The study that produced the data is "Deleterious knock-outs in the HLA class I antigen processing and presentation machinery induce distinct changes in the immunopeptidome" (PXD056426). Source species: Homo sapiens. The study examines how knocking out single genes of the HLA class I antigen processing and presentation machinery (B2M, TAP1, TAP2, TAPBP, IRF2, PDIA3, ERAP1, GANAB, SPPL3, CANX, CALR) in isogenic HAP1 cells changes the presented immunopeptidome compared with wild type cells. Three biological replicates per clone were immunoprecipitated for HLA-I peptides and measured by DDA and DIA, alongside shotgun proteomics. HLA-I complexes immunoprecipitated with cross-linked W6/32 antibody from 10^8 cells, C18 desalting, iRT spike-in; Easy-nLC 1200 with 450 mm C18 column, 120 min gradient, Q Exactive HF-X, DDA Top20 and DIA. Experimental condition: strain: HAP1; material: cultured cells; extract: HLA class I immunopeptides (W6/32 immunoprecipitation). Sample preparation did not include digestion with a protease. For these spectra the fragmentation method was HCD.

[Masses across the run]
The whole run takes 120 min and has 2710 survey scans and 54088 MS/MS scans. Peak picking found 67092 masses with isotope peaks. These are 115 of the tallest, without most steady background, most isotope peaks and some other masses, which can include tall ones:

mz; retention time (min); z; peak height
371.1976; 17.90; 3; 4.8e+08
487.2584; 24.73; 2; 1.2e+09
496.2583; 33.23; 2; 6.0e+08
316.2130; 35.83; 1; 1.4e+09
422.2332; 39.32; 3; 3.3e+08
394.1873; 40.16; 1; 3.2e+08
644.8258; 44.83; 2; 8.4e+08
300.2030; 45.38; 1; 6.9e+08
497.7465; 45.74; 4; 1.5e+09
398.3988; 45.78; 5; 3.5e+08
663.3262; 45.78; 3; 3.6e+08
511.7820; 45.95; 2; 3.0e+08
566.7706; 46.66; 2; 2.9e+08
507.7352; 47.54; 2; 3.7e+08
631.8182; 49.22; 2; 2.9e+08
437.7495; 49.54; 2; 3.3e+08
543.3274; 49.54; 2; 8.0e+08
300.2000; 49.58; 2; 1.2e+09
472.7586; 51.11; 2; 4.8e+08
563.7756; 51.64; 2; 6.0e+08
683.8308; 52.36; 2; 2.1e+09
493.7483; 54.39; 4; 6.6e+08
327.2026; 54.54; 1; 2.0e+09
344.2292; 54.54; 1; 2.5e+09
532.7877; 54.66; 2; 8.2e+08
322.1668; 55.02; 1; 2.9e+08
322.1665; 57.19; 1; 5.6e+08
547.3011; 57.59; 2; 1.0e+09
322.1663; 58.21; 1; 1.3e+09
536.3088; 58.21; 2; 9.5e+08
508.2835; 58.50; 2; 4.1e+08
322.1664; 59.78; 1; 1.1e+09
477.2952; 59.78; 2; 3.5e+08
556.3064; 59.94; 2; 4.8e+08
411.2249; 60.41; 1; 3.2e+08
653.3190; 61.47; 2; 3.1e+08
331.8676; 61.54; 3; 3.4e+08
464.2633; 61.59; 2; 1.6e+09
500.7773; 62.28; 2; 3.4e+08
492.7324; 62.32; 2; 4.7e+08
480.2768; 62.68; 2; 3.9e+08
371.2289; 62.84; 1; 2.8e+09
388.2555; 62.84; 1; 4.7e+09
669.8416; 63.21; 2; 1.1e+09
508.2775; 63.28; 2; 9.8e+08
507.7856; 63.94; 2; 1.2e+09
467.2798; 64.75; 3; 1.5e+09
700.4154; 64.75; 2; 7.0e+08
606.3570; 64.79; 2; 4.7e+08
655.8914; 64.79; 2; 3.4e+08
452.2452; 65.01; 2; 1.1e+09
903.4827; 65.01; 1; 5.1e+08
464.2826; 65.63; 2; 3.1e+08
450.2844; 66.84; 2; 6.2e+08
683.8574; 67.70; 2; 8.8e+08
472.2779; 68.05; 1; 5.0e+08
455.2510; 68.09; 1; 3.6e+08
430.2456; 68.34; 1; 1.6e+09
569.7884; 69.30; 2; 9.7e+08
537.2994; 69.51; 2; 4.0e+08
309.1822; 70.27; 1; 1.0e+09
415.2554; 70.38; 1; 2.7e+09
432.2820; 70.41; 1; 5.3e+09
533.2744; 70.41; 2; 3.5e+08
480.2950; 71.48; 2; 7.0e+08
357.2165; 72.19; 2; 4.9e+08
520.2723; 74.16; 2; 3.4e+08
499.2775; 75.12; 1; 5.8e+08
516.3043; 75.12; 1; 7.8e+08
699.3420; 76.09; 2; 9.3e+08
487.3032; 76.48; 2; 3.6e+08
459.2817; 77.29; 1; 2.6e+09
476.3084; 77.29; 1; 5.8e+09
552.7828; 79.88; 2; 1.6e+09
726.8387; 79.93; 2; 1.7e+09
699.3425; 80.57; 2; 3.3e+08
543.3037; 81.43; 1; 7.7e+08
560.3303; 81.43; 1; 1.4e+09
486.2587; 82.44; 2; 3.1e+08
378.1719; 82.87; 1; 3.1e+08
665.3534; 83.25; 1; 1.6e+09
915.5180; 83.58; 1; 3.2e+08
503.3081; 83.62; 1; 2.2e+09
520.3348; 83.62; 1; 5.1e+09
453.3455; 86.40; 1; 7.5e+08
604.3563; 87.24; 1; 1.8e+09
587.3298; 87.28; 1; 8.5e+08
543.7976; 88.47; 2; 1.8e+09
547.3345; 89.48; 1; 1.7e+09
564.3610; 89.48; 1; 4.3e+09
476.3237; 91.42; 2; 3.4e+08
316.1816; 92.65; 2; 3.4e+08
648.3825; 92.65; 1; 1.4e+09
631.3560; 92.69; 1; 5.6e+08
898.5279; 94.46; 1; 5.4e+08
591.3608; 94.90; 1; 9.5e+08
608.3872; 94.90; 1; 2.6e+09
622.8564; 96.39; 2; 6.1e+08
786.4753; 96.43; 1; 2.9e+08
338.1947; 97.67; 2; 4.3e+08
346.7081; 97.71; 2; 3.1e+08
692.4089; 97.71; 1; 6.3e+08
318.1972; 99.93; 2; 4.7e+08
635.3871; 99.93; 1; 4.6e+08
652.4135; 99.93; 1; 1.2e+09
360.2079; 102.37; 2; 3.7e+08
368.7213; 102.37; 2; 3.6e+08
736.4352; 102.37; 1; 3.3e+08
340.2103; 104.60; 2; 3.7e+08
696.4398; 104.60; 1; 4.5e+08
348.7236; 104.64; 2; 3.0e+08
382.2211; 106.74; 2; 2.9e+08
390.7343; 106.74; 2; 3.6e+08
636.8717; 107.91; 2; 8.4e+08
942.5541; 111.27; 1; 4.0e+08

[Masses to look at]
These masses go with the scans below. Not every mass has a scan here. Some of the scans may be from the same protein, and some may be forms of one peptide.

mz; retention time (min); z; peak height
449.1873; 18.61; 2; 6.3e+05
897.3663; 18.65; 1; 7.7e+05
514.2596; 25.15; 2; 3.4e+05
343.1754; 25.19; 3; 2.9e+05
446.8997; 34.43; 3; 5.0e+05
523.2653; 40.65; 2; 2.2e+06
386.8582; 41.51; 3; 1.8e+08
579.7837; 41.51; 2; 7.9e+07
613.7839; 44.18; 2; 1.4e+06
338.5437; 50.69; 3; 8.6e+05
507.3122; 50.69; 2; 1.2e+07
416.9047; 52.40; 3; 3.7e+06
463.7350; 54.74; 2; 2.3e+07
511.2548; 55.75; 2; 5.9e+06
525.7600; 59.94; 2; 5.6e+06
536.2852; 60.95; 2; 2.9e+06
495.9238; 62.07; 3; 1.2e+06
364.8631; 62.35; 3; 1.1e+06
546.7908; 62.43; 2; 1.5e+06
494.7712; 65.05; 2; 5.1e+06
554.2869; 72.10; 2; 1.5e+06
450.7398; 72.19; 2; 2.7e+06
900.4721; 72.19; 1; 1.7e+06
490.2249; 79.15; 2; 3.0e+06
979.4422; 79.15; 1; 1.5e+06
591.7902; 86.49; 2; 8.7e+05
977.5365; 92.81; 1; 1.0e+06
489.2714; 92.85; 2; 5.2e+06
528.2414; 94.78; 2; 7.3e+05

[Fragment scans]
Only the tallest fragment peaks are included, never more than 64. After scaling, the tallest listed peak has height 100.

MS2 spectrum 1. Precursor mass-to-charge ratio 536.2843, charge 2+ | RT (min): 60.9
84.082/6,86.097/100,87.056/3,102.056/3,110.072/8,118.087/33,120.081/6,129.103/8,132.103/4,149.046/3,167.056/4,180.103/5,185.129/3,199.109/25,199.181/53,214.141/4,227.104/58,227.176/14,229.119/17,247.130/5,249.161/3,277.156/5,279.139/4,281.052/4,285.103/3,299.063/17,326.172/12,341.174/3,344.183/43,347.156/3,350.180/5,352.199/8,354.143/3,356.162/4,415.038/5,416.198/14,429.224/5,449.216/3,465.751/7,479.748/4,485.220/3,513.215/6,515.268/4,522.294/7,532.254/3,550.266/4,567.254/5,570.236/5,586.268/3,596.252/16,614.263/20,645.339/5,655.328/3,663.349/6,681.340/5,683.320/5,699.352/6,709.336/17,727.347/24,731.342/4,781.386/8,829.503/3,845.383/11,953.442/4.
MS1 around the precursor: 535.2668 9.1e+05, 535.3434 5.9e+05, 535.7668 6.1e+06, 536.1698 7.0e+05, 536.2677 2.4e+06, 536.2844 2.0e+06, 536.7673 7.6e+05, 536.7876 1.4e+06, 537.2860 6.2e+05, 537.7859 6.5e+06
Ions assigned: {"86.097": "imm. L/I", "199.181": "a2+", "227.176": "b2+", "416.198": "y3+", "845.383": "y7+", "110.072": "imm. H", "352.199": "y3-CH4SO+", "781.386": "y7-CH4SO+", "513.215": "EVHM(ox) internal", "515.268": "y4+", "279.139": "y2+", "731.342": "y6+", "132.103": "y1+", "102.056": "imm. E", "87.056": "imm. N"}
Suggested sequence: LLNSEVHM(ox)L
Posterior probability: 99%
Also possible: none

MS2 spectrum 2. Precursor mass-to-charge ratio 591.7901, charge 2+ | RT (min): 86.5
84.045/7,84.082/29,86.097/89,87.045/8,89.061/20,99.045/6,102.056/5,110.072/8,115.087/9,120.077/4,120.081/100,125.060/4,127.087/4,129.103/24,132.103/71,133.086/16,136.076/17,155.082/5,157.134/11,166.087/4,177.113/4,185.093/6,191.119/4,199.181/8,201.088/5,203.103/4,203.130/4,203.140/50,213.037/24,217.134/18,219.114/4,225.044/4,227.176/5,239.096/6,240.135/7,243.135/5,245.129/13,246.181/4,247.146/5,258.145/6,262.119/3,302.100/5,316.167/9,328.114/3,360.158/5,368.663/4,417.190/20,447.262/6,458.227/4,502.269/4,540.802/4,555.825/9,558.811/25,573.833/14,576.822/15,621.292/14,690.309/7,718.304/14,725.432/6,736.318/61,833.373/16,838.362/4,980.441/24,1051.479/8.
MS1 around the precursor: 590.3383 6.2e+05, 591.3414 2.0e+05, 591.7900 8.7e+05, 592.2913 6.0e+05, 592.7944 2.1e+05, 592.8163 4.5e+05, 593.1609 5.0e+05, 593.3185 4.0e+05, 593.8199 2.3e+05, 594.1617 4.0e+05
Ions assigned: {"120.081": "imm. F", "86.097": "imm. L/I", "132.103": "y1+", "736.318": "b6+", "203.140": "y2+", "84.082": "imm. K-NH3", "980.441": "b8+", "417.190": "b7++", "217.134": "PF-CO internal", "136.076": "imm. Y", "833.373": "b7+", "621.292": "b5+", "718.304": "b6-H2O+", "245.129": "PF internal", "316.167": "PFA internal", "1051.479": "b9+", "84.045": "imm. E-H2O", "240.135": "b2-H2O+", "447.262": "y4+", "258.145": "b2+", "102.056": "imm. E", "360.158": "DPF internal", "191.119": "FA-CO internal", "368.663": "b6++", "219.114": "FA internal"}
Suggested sequence: KEEYADPFAL
Posterior probability: 99%
Also possible: none

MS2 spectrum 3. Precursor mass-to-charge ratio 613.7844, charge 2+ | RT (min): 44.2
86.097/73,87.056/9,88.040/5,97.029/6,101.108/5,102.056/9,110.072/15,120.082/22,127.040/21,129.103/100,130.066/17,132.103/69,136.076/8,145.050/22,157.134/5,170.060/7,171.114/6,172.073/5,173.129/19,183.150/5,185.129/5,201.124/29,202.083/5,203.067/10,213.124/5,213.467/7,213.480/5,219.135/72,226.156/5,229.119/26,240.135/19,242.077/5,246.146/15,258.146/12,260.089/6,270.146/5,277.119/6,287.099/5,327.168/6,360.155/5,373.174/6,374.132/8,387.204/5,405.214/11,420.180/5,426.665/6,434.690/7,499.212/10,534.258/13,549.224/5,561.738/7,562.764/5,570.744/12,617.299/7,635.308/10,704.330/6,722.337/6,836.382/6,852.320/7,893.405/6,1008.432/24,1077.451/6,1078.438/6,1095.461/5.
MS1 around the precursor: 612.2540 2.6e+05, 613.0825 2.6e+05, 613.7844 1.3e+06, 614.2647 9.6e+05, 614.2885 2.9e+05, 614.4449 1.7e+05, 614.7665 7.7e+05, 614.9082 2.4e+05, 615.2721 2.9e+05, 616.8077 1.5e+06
Ions assigned: {"86.097": "imm. L/I", "219.135": "y2+", "132.103": "y1+", "201.124": "y2-H2O+", "1008.432": "b9+", "120.082": "imm. F", "240.135": "b2-H2O+", "534.258": "b4+", "258.146": "b2+", "405.214": "b3+", "203.067": "DS internal", "635.308": "b5+", "102.056": "imm. E", "87.056": "imm. N", "374.132": "SNGD internal", "617.299": "b5-H2O+", "704.330": "b6-H2O+", "277.119": "EF internal", "836.382": "b7+", "373.174": "y4-H2O+", "893.405": "b8+", "722.337": "b6+", "1078.438": "b10-NH3+", "260.089": "GDS internal", "1077.451": "b10-H2O+", "1095.461": "b10+", "387.204": "b3-H2O+", "202.083": "SN internal", "172.073": "NG internal", "360.155": "TSNG internal", "88.040": "imm. D", "101.108": "a1+", "242.077": "GDS-H2O internal", "287.099": "NGD internal"}
Suggested sequence: KEFETSNGDSL
Posterior probability: 99%
Also possible: none

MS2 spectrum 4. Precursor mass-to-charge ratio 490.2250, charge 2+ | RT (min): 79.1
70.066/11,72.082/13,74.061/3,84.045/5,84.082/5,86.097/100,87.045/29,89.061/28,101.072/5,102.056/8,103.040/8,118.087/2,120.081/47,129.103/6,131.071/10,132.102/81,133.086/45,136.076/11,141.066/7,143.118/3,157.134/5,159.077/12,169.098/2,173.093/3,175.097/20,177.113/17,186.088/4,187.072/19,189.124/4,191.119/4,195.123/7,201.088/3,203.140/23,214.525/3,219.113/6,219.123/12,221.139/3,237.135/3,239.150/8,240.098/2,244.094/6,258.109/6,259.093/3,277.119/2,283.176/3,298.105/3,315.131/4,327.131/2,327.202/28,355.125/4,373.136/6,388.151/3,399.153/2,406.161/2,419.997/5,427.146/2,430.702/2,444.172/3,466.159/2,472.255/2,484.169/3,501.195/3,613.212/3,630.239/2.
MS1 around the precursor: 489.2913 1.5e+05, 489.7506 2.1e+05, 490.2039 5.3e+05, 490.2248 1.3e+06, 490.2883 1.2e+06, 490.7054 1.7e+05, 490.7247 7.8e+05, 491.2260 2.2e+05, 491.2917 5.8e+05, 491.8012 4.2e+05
Ions assigned: {"86.097": "imm. L/I", "132.102": "y1+", "120.081": "imm. F", "203.140": "y2+", "187.072": "b2+", "159.077": "a2+", "102.056": "imm. E", "258.109": "b3+", "244.094": "NE internal", "373.136": "NEE internal", "219.113": "FA internal", "84.045": "imm. E-H2O", "186.088": "AN internal", "355.125": "b4-NH3+", "191.119": "FA-CO internal", "315.131": "EAN internal", "201.088": "EA internal", "259.093": "EE internal", "444.172": "EANE internal", "173.093": "EA-CO internal", "388.151": "EEF-H2O internal", "501.195": "b5+", "484.169": "b5-NH3+", "613.212": "b6-NH3+", "277.119": "EF internal", "630.239": "b6+", "406.161": "EEF internal", "240.098": "b3-H2O+"}
Suggested sequence: GEANEEFAL
Posterior probability: 99%
Also possible: none

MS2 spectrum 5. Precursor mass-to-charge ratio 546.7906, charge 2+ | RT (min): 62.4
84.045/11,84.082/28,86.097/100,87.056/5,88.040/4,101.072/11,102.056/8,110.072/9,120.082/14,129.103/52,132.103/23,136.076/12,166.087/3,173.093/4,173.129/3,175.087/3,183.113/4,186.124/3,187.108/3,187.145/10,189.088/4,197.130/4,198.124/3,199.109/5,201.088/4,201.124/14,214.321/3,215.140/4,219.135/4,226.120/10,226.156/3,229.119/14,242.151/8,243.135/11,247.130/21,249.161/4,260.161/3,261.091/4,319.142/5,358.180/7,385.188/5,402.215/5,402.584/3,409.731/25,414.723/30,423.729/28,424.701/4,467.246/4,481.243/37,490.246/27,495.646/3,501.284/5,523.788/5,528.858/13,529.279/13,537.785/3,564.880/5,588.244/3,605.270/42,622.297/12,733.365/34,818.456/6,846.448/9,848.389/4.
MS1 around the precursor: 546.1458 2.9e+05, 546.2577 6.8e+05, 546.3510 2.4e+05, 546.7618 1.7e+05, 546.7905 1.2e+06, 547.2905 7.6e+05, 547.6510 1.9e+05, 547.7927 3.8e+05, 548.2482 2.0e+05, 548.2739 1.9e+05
Ions assigned: {"86.097": "imm. L/I", "605.270": "b5+", "481.243": "b8++", "733.365": "b6+", "414.723": "b7-H2O++", "423.729": "b7++", "84.082": "imm. K-NH3", "490.246": "b4+", "132.103": "y1+", "247.130": "y2+", "229.119": "y2-H2O+", "120.082": "imm. F", "84.045": "imm. E-H2O", "846.448": "b7+", "102.056": "imm. E", "358.180": "b6-H2O++", "818.456": "a7+", "88.040": "imm. D", "537.785": "p-H2O++", "588.244": "b5-NH3+"}
Suggested sequence: REGFDKIDL
Posterior probability: 99%
Also possible: none

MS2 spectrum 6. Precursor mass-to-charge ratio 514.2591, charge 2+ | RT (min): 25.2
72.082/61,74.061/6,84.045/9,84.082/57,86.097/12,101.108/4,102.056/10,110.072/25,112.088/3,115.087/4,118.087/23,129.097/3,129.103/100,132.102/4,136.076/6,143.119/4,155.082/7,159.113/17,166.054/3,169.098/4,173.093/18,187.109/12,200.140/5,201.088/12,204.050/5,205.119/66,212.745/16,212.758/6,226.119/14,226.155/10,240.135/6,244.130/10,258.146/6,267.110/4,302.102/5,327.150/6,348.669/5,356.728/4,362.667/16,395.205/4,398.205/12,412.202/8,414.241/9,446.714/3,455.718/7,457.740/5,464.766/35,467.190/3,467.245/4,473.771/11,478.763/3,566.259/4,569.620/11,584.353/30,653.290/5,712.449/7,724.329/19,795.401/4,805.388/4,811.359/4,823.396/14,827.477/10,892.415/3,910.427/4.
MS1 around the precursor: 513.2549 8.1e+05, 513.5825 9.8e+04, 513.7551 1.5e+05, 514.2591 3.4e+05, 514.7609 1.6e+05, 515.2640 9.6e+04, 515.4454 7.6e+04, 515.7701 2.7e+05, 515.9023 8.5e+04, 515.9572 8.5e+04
Ions assigned: {"205.119": "y2+", "72.082": "imm. V", "84.082": "imm. K-NH3", "110.072": "imm. H", "118.087": "y1+", "724.329": "b6+", "362.667": "b6++", "823.396": "b7+", "187.109": "y2-H2O+", "102.056": "imm. E", "84.045": "imm. E-H2O", "412.202": "b7++", "455.718": "b8++", "240.135": "b2-H2O+", "327.150": "b5++", "258.146": "b2+", "653.290": "b5+", "395.205": "b3+", "101.108": "a1+", "910.427": "b8+", "795.401": "a7+", "805.388": "b7-H2O+", "467.190": "HEEA internal", "892.415": "b8-H2O+", "446.714": "b8-H2O++"}
Suggested sequence: KEHEEAVSV
Posterior probability: 99%
Also possible: none

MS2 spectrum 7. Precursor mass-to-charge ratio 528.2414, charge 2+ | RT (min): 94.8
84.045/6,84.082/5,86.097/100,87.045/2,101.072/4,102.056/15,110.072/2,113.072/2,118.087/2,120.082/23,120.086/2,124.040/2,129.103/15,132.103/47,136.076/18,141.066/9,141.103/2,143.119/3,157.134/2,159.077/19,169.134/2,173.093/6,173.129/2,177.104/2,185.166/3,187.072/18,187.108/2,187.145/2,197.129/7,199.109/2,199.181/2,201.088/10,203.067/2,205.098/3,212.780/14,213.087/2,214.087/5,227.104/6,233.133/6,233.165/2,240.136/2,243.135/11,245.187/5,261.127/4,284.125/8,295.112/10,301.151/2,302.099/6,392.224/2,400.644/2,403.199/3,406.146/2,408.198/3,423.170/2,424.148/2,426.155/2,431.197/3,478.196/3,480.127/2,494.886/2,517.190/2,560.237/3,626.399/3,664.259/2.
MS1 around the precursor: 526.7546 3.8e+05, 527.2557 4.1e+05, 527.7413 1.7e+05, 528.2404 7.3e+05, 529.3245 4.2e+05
Ions assigned: {"86.097": "imm. L/I", "132.103": "y1+", "120.082": "imm. F", "159.077": "a2+", "187.072": "b2+", "102.056": "imm. E", "295.112": "FM(ox) internal", "233.133": "M(ox)I-CO internal", "84.045": "imm. E-H2O", "302.099": "b3+", "245.187": "y2+", "101.072": "imm. Q", "261.127": "M(ox)I internal", "478.196": "DSQF internal", "408.198": "FM(ox)I internal", "517.190": "b5+", "664.259": "b6+", "392.224": "y3+", "423.170": "QFM(ox) internal", "203.067": "DS internal"}
Suggested sequence: GEDSQFM(ox)IL
Posterior probability: 99%
Also possible: none

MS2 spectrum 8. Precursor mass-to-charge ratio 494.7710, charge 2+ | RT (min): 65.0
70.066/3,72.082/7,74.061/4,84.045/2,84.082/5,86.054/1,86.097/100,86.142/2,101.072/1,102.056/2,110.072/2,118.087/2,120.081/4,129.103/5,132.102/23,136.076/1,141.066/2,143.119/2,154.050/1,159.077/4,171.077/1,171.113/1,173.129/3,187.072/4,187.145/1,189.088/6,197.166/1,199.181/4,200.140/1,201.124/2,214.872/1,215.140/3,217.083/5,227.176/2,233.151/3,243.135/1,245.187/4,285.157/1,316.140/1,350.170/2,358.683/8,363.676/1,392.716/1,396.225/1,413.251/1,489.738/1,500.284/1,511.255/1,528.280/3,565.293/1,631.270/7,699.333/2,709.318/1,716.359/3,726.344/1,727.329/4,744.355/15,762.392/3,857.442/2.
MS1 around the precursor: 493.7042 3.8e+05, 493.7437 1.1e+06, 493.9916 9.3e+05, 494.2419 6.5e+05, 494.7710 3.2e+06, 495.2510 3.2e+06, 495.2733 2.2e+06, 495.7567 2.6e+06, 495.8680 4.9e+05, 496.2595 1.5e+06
Ions assigned: {"86.097": "imm. L/I", "132.102": "y1+", "744.355": "b7+", "631.270": "b6+", "189.088": "a2+", "84.082": "imm. K-NH3", "217.083": "b2+", "245.187": "y2+", "727.329": "b7-NH3+", "716.359": "a7+", "227.176": "y2-H2O+", "102.056": "imm. E", "84.045": "imm. E-H2O", "857.442": "b8+", "285.157": "GNL internal", "726.344": "b7-H2O+", "413.251": "KGNL internal", "316.140": "b6++", "363.676": "b7-H2O++"}
Suggested sequence: SEDKGNLLL
Posterior probability: 55%
Also possible: TDKDNGILL, 40%

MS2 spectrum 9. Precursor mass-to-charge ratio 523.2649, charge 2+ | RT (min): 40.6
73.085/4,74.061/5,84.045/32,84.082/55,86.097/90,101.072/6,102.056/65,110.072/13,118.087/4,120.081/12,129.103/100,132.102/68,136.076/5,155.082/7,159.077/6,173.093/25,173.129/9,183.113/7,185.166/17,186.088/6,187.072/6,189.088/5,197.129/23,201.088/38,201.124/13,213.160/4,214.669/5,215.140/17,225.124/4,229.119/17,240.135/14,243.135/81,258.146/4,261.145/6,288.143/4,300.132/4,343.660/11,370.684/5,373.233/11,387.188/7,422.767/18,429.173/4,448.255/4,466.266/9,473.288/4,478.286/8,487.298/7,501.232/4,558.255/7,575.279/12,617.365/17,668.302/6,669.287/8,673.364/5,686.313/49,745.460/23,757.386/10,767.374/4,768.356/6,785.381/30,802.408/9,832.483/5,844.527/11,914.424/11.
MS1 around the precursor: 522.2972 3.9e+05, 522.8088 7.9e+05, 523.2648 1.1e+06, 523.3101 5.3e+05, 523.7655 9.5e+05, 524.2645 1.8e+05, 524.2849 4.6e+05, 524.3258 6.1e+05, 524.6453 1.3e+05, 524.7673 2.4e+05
Ions assigned: {"86.097": "imm. L/I", "243.135": "y2-H2O+", "132.102": "y1+", "102.056": "imm. E", "84.082": "imm. K-NH3", "686.313": "b7+", "84.045": "imm. E-H2O", "785.381": "b8+", "240.135": "b2-H2O+", "914.424": "b9+", "343.660": "b7++", "757.386": "a8+", "669.287": "b7-NH3+", "387.188": "b3+", "558.255": "b6+", "768.356": "b8-NH3+", "101.072": "imm. Q", "261.145": "y2+", "668.302": "b7-H2O+", "258.146": "b2+", "767.374": "b8-H2O+", "501.232": "b5+", "300.132": "GGGQ internal"}
Suggested sequence: KEEGGGQVEL
Posterior probability: 99%
Also possible: none

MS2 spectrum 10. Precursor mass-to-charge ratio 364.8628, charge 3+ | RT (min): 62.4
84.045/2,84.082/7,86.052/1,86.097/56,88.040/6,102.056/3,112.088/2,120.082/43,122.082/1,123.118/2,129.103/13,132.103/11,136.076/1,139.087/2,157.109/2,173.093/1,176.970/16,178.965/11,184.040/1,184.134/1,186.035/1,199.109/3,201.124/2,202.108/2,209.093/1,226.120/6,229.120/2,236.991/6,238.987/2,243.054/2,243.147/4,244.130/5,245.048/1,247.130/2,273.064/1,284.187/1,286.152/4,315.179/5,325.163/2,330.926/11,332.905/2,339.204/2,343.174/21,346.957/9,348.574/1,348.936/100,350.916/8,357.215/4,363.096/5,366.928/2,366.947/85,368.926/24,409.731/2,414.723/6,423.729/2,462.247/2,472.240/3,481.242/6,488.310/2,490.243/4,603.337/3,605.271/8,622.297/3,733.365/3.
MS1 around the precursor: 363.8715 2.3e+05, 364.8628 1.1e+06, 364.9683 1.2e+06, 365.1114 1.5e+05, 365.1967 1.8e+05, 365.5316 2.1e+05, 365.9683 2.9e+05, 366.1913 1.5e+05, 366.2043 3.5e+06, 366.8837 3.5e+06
Same neutral mass as scan 5, in a different charge state and at about the same time. Shared peaks include that scan's b4+, b5+, b6+, b7++, b8++, y1+ and y2+.
Ions assigned: {"86.097": "imm. L/I", "120.082": "imm. F", "343.174": "b3+", "132.103": "y1+", "605.271": "b5+", "84.082": "imm. K-NH3", "414.723": "b7-H2O++", "481.242": "b8++", "88.040": "imm. D", "315.179": "a3+", "357.215": "DKI internal", "286.152": "b2+", "490.243": "b4+", "733.365": "b6+", "472.240": "b8-H2O++", "603.337": "y5+", "102.056": "imm. E", "462.247": "a4+", "84.045": "imm. E-H2O", "247.130": "y2+", "325.163": "b3-H2O+", "112.088": "imm. R-NH3", "423.729": "b7++", "229.120": "y2-H2O+", "488.310": "y4+"}
Suggested sequence: REGFDKIDL
Posterior probability: 99%
Also possible: none

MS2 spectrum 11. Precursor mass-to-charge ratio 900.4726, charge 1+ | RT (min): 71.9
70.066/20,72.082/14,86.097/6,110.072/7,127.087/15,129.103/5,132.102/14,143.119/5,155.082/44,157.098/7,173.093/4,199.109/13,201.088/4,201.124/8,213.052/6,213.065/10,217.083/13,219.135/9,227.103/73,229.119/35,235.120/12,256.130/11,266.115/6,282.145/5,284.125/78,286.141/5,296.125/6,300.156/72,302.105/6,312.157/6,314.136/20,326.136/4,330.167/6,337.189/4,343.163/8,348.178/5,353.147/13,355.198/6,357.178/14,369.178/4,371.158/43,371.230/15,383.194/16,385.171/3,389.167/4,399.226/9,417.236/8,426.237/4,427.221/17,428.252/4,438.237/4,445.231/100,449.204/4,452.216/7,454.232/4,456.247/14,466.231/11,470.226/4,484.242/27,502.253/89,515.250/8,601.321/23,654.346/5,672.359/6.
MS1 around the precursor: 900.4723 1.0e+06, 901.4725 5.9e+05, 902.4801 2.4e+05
Ions assigned: {"445.231": "y4+", "502.253": "y5+", "284.125": "GPE internal", "227.103": "PE internal", "300.156": "b3+", "155.082": "GP internal", "371.158": "GPES internal", "229.119": "b2+", "484.242": "y5-H2O+", "601.321": "y6+", "314.136": "PES internal", "70.066": "imm. P", "427.221": "y4-H2O+", "383.194": "VGPE internal", "127.087": "GP-CO internal", "371.230": "a4+", "132.102": "y1+", "72.082": "imm. V", "456.247": "b5+", "357.178": "EAVG internal", "217.083": "ES internal", "199.109": "PE-CO internal", "399.226": "b4+", "219.135": "y2+", "201.124": "a2+", "157.098": "VG internal", "86.097": "imm. L/I", "330.167": "y3-H2O+", "672.359": "y7+", "266.115": "GPE-H2O internal", "296.125": "PES-H2O internal", "654.346": "y7-H2O+", "348.178": "y3+", "129.103": "VG-CO internal", "428.252": "a5+", "173.093": "EA-CO internal", "201.088": "EA internal", "438.237": "b5-H2O+"}
Suggested sequence: VEAVGPESL
Posterior probability: 99%
Also possible: none

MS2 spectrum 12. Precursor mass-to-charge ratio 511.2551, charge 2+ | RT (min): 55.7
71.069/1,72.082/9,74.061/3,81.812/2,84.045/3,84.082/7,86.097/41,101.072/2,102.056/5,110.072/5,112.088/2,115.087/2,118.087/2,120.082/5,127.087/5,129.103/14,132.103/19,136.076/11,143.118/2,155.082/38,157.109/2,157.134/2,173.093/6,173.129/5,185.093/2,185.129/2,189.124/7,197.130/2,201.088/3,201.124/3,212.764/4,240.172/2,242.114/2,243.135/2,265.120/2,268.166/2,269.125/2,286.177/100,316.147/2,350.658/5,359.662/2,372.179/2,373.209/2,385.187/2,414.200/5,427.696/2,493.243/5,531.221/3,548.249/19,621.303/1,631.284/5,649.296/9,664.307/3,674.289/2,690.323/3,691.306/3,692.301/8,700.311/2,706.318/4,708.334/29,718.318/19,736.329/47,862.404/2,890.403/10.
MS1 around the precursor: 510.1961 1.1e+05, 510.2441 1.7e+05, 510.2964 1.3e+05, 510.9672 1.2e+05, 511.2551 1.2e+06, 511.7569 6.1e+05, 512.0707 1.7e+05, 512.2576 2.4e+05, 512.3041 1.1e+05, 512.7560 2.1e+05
Ions assigned: {"286.177": "y3+", "736.329": "b6+", "86.097": "imm. L/I", "155.082": "PG internal", "708.334": "a6+", "132.103": "y1+", "718.318": "b6-H2O+", "548.249": "b4+", "890.403": "b8+", "649.296": "b5+", "189.124": "y2+", "127.087": "PG-CO internal", "631.284": "b5-H2O+", "120.082": "imm. F", "102.056": "imm. E", "74.061": "imm. T", "84.045": "imm. E-H2O", "531.221": "b4-NH3+", "185.093": "SP internal", "373.209": "y4+", "862.404": "a8+", "359.662": "b6-H2O++", "112.088": "imm. R-NH3", "242.114": "SPG internal", "268.166": "y3-H2O+", "316.147": "b5-H2O++", "269.125": "b2-NH3+", "621.303": "a5+"}
Suggested sequence: REFDTSPGL
Posterior probability: 99%
Also possible: none

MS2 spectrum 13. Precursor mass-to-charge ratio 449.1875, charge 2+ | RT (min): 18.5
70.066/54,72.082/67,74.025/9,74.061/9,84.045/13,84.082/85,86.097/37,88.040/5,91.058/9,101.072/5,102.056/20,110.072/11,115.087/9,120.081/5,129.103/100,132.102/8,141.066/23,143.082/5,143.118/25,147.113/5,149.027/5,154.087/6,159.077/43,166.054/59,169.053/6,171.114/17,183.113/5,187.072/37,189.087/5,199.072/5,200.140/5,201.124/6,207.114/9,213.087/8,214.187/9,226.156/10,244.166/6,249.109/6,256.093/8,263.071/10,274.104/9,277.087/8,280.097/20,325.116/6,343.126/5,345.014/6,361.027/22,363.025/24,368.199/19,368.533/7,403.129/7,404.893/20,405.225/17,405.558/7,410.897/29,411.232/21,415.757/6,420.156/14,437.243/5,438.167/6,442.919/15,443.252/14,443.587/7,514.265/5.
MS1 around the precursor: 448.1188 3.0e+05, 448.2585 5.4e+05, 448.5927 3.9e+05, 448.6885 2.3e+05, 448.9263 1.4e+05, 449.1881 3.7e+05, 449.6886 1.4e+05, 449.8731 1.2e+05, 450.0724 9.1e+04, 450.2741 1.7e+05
Ions assigned: {"72.082": "imm. V", "166.054": "y1+", "159.077": "a2+", "187.072": "b2+", "102.056": "imm. E", "280.097": "y2+", "420.156": "y4-H2O+", "84.045": "imm. E-H2O", "263.071": "y2-NH3+", "74.061": "imm. T", "274.104": "b3+", "256.093": "b3-H2O+", "438.167": "y4+", "343.126": "b4-H2O+"}
Suggested sequence: GESSVGTNM(ox)
Posterior probability: 99%
Also possible: none

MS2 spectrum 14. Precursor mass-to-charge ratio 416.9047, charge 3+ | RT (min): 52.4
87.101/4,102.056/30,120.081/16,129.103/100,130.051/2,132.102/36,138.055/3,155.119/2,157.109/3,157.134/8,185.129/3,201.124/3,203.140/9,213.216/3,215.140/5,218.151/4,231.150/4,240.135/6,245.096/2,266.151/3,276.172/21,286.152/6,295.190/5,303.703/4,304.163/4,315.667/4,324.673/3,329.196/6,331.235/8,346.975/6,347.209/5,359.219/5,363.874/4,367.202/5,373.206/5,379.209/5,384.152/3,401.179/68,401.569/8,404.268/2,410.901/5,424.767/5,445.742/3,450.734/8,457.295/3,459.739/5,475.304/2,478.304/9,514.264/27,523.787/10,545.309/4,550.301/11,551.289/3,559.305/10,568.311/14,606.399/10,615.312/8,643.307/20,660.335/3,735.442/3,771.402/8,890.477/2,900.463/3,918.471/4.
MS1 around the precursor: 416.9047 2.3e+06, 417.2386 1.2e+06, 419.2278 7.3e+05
Ions assigned: {"401.179": "b3+", "132.102": "y1+", "102.056": "imm. E", "514.264": "b4+", "276.172": "KF internal", "643.307": "b5+", "120.081": "imm. F", "550.301": "b9-H2O++", "606.399": "y5+", "523.787": "b8++", "559.305": "b9++", "478.304": "y4+", "203.140": "y2+", "771.402": "b6+", "331.235": "y3+", "615.312": "a5+", "450.734": "b7-H2O++", "286.152": "b2+", "359.219": "y6-H2O++", "295.190": "y5-NH3++", "347.209": "FKA internal", "459.739": "b7++", "424.767": "y7++", "410.901": "p-H2O+++", "918.471": "b7+", "303.703": "y5++", "384.152": "b3-NH3+", "185.129": "y2-H2O+", "900.463": "b7-H2O+", "735.442": "y6+", "404.268": "KFK internal", "475.304": "KFKA internal", "890.477": "a7+"}
Suggested sequence: REDLEKFKAL
Posterior probability: 99%
Also possible: none

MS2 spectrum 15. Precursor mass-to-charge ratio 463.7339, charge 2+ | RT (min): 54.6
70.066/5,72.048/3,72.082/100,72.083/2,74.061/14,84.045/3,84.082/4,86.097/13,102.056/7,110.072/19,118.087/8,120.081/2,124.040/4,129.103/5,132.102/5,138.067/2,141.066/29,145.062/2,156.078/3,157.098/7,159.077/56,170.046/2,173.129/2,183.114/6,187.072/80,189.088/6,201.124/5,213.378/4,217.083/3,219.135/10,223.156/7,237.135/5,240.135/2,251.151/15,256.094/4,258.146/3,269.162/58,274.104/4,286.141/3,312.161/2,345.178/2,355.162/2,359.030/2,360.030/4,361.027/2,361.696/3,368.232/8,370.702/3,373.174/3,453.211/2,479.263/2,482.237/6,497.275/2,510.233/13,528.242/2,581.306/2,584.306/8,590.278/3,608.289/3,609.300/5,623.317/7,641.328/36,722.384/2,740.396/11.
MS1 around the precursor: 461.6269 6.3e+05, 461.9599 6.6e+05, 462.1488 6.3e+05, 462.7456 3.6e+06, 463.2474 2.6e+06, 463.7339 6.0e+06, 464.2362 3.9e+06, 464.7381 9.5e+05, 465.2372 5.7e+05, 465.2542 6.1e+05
Ions assigned: {"72.082": "imm. V", "187.072": "b2+", "269.162": "y2+", "159.077": "a2+", "641.328": "y6+", "110.072": "imm. H", "251.151": "y2-H2O+", "86.097": "imm. L/I", "740.396": "y7+", "368.232": "y3+", "584.306": "y5+", "157.098": "VG internal", "102.056": "imm. E", "623.317": "y6-H2O+", "189.088": "SE-CO internal", "237.135": "VH internal", "129.103": "VG-CO internal", "132.102": "y1+", "274.104": "GSE internal", "256.094": "GSE-H2O internal", "84.045": "imm. E-H2O", "361.696": "y7-H2O++", "258.146": "a3+", "217.083": "SE internal", "373.174": "EVGS internal", "286.141": "b3+", "370.702": "y7++", "497.275": "y4+", "145.062": "GS internal", "722.384": "y7-H2O+", "312.161": "y6-H2O++", "453.211": "SEVH internal", "240.135": "y4-H2O++", "479.263": "y4-H2O+"}
Suggested sequence: GEVGSEVHL
Posterior probability: 99%
Also possible: none

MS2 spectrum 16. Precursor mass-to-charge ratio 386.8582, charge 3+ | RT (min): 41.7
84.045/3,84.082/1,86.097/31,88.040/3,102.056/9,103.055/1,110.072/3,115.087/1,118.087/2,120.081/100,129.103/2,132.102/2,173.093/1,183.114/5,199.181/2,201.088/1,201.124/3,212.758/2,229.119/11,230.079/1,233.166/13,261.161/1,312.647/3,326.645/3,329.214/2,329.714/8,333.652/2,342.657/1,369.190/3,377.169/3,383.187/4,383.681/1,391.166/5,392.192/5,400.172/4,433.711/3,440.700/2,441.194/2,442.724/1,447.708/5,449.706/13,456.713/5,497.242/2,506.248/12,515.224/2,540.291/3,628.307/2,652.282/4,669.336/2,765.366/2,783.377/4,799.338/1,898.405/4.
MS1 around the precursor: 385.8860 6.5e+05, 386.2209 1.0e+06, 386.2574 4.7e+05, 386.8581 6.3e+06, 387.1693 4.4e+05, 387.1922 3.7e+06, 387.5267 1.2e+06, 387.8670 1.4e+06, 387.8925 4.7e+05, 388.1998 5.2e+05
Ions assigned: {"120.081": "imm. F", "86.097": "imm. L/I", "449.706": "y7++", "233.166": "a2+", "506.248": "y8++", "229.119": "y2-H2O+", "102.056": "imm. E", "392.192": "y6++", "383.187": "y6-H2O++", "898.405": "y7+", "783.377": "y6+", "84.045": "imm. E-H2O", "110.072": "imm. H", "540.291": "y4+", "88.040": "imm. D", "765.366": "y6-H2O+", "118.087": "y1+", "497.242": "y8-H2O++", "440.700": "y7-H2O++", "515.224": "DNER internal", "669.336": "y5+", "441.194": "y7-NH3++", "230.079": "DN internal", "383.681": "y6-NH3++", "261.161": "b2+"}
Suggested sequence: FLDNERHEV
Posterior probability: 99%
Also possible: none

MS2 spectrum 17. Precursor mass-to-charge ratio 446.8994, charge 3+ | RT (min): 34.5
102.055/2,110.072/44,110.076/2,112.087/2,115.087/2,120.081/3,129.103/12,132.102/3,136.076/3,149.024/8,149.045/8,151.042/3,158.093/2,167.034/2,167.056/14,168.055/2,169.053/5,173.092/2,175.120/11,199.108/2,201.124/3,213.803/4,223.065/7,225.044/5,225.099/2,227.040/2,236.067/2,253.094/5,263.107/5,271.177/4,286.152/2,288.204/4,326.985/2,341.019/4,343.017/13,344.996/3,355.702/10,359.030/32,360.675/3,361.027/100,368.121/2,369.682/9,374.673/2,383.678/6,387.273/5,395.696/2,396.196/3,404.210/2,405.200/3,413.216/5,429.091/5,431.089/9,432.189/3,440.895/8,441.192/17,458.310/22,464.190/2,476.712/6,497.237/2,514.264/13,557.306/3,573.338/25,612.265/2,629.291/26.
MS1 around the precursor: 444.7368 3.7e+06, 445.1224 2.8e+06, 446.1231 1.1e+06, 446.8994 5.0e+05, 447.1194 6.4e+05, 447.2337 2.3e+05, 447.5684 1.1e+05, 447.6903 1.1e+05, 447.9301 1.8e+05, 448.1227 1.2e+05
Ions assigned: {"110.072": "imm. H", "629.291": "b5+", "573.338": "y5+", "458.310": "y4+", "441.192": "b7++", "514.264": "b4+", "175.120": "y1+", "355.702": "y6++", "440.895": "p-H2O+++", "383.678": "b6++", "476.712": "b8++", "253.094": "DH internal", "387.273": "y3+", "413.216": "y7++", "271.177": "y2-NH3+", "288.204": "y2+", "432.189": "b7-H2O++", "612.265": "b5-NH3+", "374.673": "b6-H2O++", "404.210": "y7-H2O++", "225.099": "DH-CO internal", "158.093": "y1-NH3+", "497.237": "b4-NH3+", "102.055": "imm. E", "286.152": "b2+", "368.121": "DDH internal", "112.087": "imm. R-NH3"}
Suggested sequence: REIDDHDAVLR
Posterior probability: 99%
Also possible: none

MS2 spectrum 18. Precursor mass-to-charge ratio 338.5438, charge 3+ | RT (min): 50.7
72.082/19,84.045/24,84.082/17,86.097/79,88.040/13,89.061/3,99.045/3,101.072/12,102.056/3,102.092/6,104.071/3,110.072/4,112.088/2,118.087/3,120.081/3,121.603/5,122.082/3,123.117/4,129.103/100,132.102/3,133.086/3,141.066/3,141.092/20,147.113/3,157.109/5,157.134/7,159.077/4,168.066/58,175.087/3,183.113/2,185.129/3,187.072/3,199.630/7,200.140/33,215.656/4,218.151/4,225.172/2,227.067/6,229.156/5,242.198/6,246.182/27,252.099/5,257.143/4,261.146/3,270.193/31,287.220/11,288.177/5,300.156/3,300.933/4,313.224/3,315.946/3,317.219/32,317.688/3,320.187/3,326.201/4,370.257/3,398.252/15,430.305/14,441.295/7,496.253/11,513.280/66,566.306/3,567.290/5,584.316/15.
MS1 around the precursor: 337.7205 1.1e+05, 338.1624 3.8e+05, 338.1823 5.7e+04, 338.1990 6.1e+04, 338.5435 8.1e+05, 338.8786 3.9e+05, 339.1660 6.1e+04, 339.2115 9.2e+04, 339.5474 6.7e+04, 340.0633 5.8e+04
Ions assigned: {"86.097": "imm. L/I", "513.280": "b4+", "200.140": "AK internal", "317.219": "y3+", "270.193": "b2+", "246.182": "y2+", "84.045": "imm. Q-NH3", "72.082": "imm. V", "84.082": "imm. K-NH3", "584.316": "b5+", "398.252": "b3+", "430.305": "y4+", "88.040": "imm. D", "101.072": "imm. Q", "496.253": "b4-NH3+", "199.630": "b3++", "157.134": "AI-CO internal", "242.198": "a2+", "229.156": "y2-NH3+", "567.290": "b5-NH3+", "159.077": "DA-CO internal", "257.143": "b4++", "215.656": "y4++", "187.072": "DA internal", "185.129": "AI internal", "370.257": "a3+", "566.306": "b5-H2O+", "313.224": "IAK internal", "300.156": "DAI internal", "118.087": "y1+", "112.088": "imm. R-NH3"}
Suggested sequence: RLQDAIAKV
Posterior probability: 99%
Also possible: none

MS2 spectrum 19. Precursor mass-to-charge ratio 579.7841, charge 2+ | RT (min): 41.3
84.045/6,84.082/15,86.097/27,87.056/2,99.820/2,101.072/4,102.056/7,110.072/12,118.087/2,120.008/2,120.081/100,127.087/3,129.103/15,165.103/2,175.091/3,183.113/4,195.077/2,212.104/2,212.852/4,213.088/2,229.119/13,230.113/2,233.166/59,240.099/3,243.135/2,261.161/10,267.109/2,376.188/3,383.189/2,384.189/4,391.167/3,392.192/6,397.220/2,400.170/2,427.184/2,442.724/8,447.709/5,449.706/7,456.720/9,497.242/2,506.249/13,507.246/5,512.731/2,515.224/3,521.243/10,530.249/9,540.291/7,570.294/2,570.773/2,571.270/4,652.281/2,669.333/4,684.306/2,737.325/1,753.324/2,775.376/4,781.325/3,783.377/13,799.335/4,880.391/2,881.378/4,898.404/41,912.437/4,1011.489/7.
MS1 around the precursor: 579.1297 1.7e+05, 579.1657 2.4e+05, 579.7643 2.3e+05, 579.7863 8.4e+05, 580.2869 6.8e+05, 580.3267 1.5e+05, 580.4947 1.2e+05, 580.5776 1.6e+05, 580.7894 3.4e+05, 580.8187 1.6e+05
Same neutral mass as scan 16, at another charge and at about the same time. The peaks in common include scan 16's y1+, y4+, y5+, y6+, y6++, y7+, y7++ and y8++.
Ions assigned: {"120.081": "imm. F", "233.166": "a2+", "898.404": "y7+", "86.097": "imm. L/I", "783.377": "y6+", "229.119": "y2-H2O+", "506.249": "y8++", "110.072": "imm. H", "521.243": "b8++", "261.161": "b2+", "456.720": "b7++", "102.056": "imm. E", "1011.489": "y8+", "449.706": "y7++", "540.291": "y4+", "84.045": "imm. E-H2O", "392.192": "y6++", "775.376": "b6+", "912.437": "b7+", "571.270": "p-NH3++", "881.378": "y7-NH3+", "669.333": "y5+", "384.189": "y3+", "376.188": "b3+", "515.224": "DNER internal", "118.087": "y1+", "267.109": "HE internal", "570.773": "p-H2O++", "512.731": "b8-NH3++", "383.189": "y6-H2O++", "880.391": "y7-H2O+", "87.056": "imm. N", "497.242": "y8-H2O++"}
Suggested sequence: FLDNERHEV
Posterior probability: 99%
Also possible: none

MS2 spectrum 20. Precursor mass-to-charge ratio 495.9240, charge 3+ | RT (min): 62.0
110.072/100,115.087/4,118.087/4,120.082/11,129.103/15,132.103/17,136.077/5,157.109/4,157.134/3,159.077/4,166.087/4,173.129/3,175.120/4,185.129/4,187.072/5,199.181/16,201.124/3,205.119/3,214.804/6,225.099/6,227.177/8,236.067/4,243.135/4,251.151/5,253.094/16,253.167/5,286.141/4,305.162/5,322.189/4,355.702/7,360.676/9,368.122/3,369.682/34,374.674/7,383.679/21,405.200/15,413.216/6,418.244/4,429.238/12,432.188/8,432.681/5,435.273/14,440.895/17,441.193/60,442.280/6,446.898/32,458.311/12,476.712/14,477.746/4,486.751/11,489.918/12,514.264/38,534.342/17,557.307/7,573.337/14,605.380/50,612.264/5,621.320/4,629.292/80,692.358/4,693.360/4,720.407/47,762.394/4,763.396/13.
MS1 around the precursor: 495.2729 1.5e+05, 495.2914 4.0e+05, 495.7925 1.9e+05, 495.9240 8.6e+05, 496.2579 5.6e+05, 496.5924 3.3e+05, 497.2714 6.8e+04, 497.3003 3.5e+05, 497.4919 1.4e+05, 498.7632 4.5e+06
Compared with scan 17, the neutral mass is about 147.07 Da heavier. Recurring here: that scan's b4+, b5+, b6++, b7++ and b8++. Shifted by that mass: that scan's y1+ to 322.189 (y2+ here), y2+ to 435.273 (y3+ here), y3+ to 534.342 (y4+ here), y4+ to 605.380 (y5+ here), y5+ to 720.407 (y6+ here).
Ions assigned: {"110.072": "imm. H", "629.292": "b5+", "441.193": "b7++", "605.380": "y5+", "720.407": "y6+", "514.264": "b4+", "383.679": "b6++", "534.342": "y4+", "253.094": "DH internal", "435.273": "y3+", "476.712": "b8++", "429.238": "y7++", "489.918": "p-H2O+++", "120.082": "imm. F", "486.751": "y8++", "432.188": "b7-H2O++", "374.674": "b6-H2O++", "225.099": "DH-CO internal", "187.072": "DA internal", "432.681": "b7-NH3++", "612.264": "b5-NH3+", "305.162": "y2-NH3+", "286.141": "DAV internal", "418.244": "y3-NH3+", "166.087": "y1+", "477.746": "y8-H2O++", "159.077": "DA-CO internal", "322.189": "y2+", "243.135": "EI internal", "368.122": "DDH internal"}
Suggested sequence: REIDDHDAVLRF
Posterior probability: 99%
Also possible: none

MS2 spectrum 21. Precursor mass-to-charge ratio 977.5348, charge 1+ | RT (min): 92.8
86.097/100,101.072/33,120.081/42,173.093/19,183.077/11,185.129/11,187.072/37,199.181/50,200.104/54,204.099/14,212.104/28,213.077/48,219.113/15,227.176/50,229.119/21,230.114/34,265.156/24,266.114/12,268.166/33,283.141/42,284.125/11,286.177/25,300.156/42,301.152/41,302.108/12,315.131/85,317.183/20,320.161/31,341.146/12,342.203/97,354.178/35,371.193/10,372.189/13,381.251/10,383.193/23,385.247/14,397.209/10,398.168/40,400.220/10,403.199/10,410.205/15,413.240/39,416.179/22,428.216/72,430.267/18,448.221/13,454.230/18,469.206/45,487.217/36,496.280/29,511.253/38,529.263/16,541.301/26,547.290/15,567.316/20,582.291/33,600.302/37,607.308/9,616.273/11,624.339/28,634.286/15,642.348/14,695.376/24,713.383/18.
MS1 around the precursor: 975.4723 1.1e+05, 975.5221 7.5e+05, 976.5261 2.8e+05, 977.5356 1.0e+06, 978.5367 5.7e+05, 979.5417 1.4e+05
Ions assigned: {"86.097": "imm. L/I", "342.203": "b3+", "315.131": "DAQ internal", "428.216": "LDAQ internal", "199.181": "a2+", "227.176": "b2+", "283.141": "AQT-H2O internal", "300.156": "LDA internal", "120.081": "imm. F", "301.152": "AQT internal", "413.240": "b4+", "101.072": "imm. Q", "320.161": "TAF internal", "624.339": "b6-H2O+", "541.301": "b5+", "265.156": "y2+", "695.376": "b7-H2O+", "416.179": "DAQT internal", "713.383": "b7+", "547.290": "y5-H2O+", "642.348": "b6+", "385.247": "a4+", "372.189": "AQTA internal", "448.221": "QTAF internal"}
Suggested sequence: ILDAQTAFV
Posterior probability: 99%
Also possible: none

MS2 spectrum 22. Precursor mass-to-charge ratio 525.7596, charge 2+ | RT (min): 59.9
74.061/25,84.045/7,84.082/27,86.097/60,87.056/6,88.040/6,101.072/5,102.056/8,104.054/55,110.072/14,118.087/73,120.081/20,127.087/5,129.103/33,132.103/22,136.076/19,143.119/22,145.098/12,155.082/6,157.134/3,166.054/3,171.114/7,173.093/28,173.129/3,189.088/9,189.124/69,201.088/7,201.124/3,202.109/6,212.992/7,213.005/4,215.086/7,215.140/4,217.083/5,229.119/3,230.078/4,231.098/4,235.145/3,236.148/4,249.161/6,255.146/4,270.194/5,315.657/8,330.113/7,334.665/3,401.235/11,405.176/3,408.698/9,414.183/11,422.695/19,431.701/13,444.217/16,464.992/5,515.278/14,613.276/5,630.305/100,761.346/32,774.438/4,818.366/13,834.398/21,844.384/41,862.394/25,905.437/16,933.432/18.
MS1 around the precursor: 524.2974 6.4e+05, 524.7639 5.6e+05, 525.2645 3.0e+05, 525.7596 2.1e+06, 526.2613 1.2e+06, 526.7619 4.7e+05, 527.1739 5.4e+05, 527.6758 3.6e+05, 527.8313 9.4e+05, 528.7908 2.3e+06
Ions assigned: {"630.305": "b5+", "118.087": "y1+", "189.124": "y2+", "86.097": "imm. L/I", "104.054": "imm. M", "844.384": "b7-H2O+", "761.346": "b6+", "173.093": "TA internal", "862.394": "b7+", "74.061": "imm. T", "834.398": "a7+", "422.695": "b7-H2O++", "933.432": "b8+", "905.437": "a8+", "515.278": "b4+", "431.701": "b7++", "145.098": "TA-CO internal", "401.235": "b3+", "315.657": "b5++", "171.114": "y2-H2O+", "87.056": "imm. N", "88.040": "imm. D", "155.082": "TA-H2O internal", "613.276": "b5-NH3+", "270.194": "b2+", "230.078": "ND internal"}
Suggested sequence: RLMNDMTAV
Posterior probability: 99%
Also possible: none

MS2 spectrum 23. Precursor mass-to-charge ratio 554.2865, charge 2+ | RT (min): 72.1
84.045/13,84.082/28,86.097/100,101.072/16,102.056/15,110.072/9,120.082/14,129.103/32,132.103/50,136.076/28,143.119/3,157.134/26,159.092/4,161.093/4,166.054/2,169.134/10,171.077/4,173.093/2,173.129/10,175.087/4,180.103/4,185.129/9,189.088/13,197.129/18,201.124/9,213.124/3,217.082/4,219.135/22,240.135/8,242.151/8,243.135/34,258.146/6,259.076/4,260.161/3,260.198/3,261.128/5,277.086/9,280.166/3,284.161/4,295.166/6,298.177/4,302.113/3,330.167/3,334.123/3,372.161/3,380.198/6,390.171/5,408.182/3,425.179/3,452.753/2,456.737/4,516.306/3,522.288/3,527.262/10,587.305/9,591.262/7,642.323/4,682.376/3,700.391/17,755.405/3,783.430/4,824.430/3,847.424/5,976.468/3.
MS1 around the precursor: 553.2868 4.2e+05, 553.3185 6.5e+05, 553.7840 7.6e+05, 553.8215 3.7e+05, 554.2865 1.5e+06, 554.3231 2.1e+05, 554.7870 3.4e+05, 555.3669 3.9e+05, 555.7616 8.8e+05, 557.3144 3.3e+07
Ions assigned: {"86.097": "imm. L/I", "132.103": "y1+", "243.135": "y2-H2O+", "84.082": "imm. K-NH3", "700.391": "b6+", "102.056": "imm. E", "84.045": "imm. E-H2O", "587.305": "b5+", "240.135": "b2-H2O+", "258.146": "b2+", "390.171": "y3-H2O+", "847.424": "b7+", "783.430": "b7-CH4SO+", "408.182": "y3+", "682.376": "b6-H2O+", "976.468": "b8+", "522.288": "p-CH4SO++", "330.167": "ESL internal"}
Suggested sequence: KESLELM(ox)EL
Posterior probability: 90%
Also possible: none

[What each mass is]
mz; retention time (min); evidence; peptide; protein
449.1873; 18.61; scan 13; GESSVGTNM(ox); RRP15
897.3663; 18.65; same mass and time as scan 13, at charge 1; GESSVGTNM(ox); RRP15
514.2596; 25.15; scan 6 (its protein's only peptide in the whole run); KEHEEAVSV; MTAP (rests on one peptide)
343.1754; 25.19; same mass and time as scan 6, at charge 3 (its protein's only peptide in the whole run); KEHEEAVSV; MTAP (rests on one peptide)
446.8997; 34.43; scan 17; REIDDHDAVLR; ST6GAL1
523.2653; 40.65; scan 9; KEEGGGQVEL; UBR5
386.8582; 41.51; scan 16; FLDNERHEV; PKN1
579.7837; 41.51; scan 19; FLDNERHEV; PKN1
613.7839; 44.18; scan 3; KEFETSNGDSL; NSD1
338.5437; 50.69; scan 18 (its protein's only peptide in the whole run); RLQDAIAKV; SPECC1L (rests on one peptide)
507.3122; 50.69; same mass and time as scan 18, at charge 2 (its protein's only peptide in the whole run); RLQDAIAKV; SPECC1L (rests on one peptide)
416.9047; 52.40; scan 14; REDLEKFKAL; CTBP2 (or a close relative)
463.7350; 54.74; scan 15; GEVGSEVHL; CLSPN
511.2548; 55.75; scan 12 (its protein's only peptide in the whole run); REFDTSPGL; ARFGEF3 (rests on one peptide)
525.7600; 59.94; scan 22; RLMNDMTAV; HSPH1
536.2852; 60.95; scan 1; LLNSEVHM(ox)L; POLR2D
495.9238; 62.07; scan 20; REIDDHDAVLRF; ST6GAL1
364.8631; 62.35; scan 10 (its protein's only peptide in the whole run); REGFDKIDL; NUDT6 (rests on one peptide)
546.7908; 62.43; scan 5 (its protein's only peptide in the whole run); REGFDKIDL; NUDT6 (rests on one peptide)
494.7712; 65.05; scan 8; SEDKGNLLL (uncertain); UBR4, if the peptide is right
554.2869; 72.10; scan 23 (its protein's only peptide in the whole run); KESLELM(ox)EL; TP73 (rests on one peptide)
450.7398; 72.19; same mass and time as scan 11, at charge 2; VEAVGPESL; RIPOR1
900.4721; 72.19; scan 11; VEAVGPESL; RIPOR1
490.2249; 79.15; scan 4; GEANEEFAL; AUP1
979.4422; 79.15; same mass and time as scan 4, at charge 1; GEANEEFAL; AUP1
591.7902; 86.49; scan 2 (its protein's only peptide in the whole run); KEEYADPFAL; INSM1 (rests on one peptide)
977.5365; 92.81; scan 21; ILDAQTAFV; ABCC1
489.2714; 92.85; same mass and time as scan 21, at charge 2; ILDAQTAFV; ABCC1
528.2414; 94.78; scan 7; GEDSQFM(ox)IL; CLSPN

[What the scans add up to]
- Scans 7 and 15: 2 peptides of Claspin (CLSPN, Q9HAW4). These scans cover residues 3-11 and 1201-1209 of its 1339 residues.
- Scans 17 and 20: 2 peptides of Beta-galactoside alpha-2,6-sialyltransferase 1 (ST6GAL1, P15907). These scans cover residues 200-211 of its 406 residues.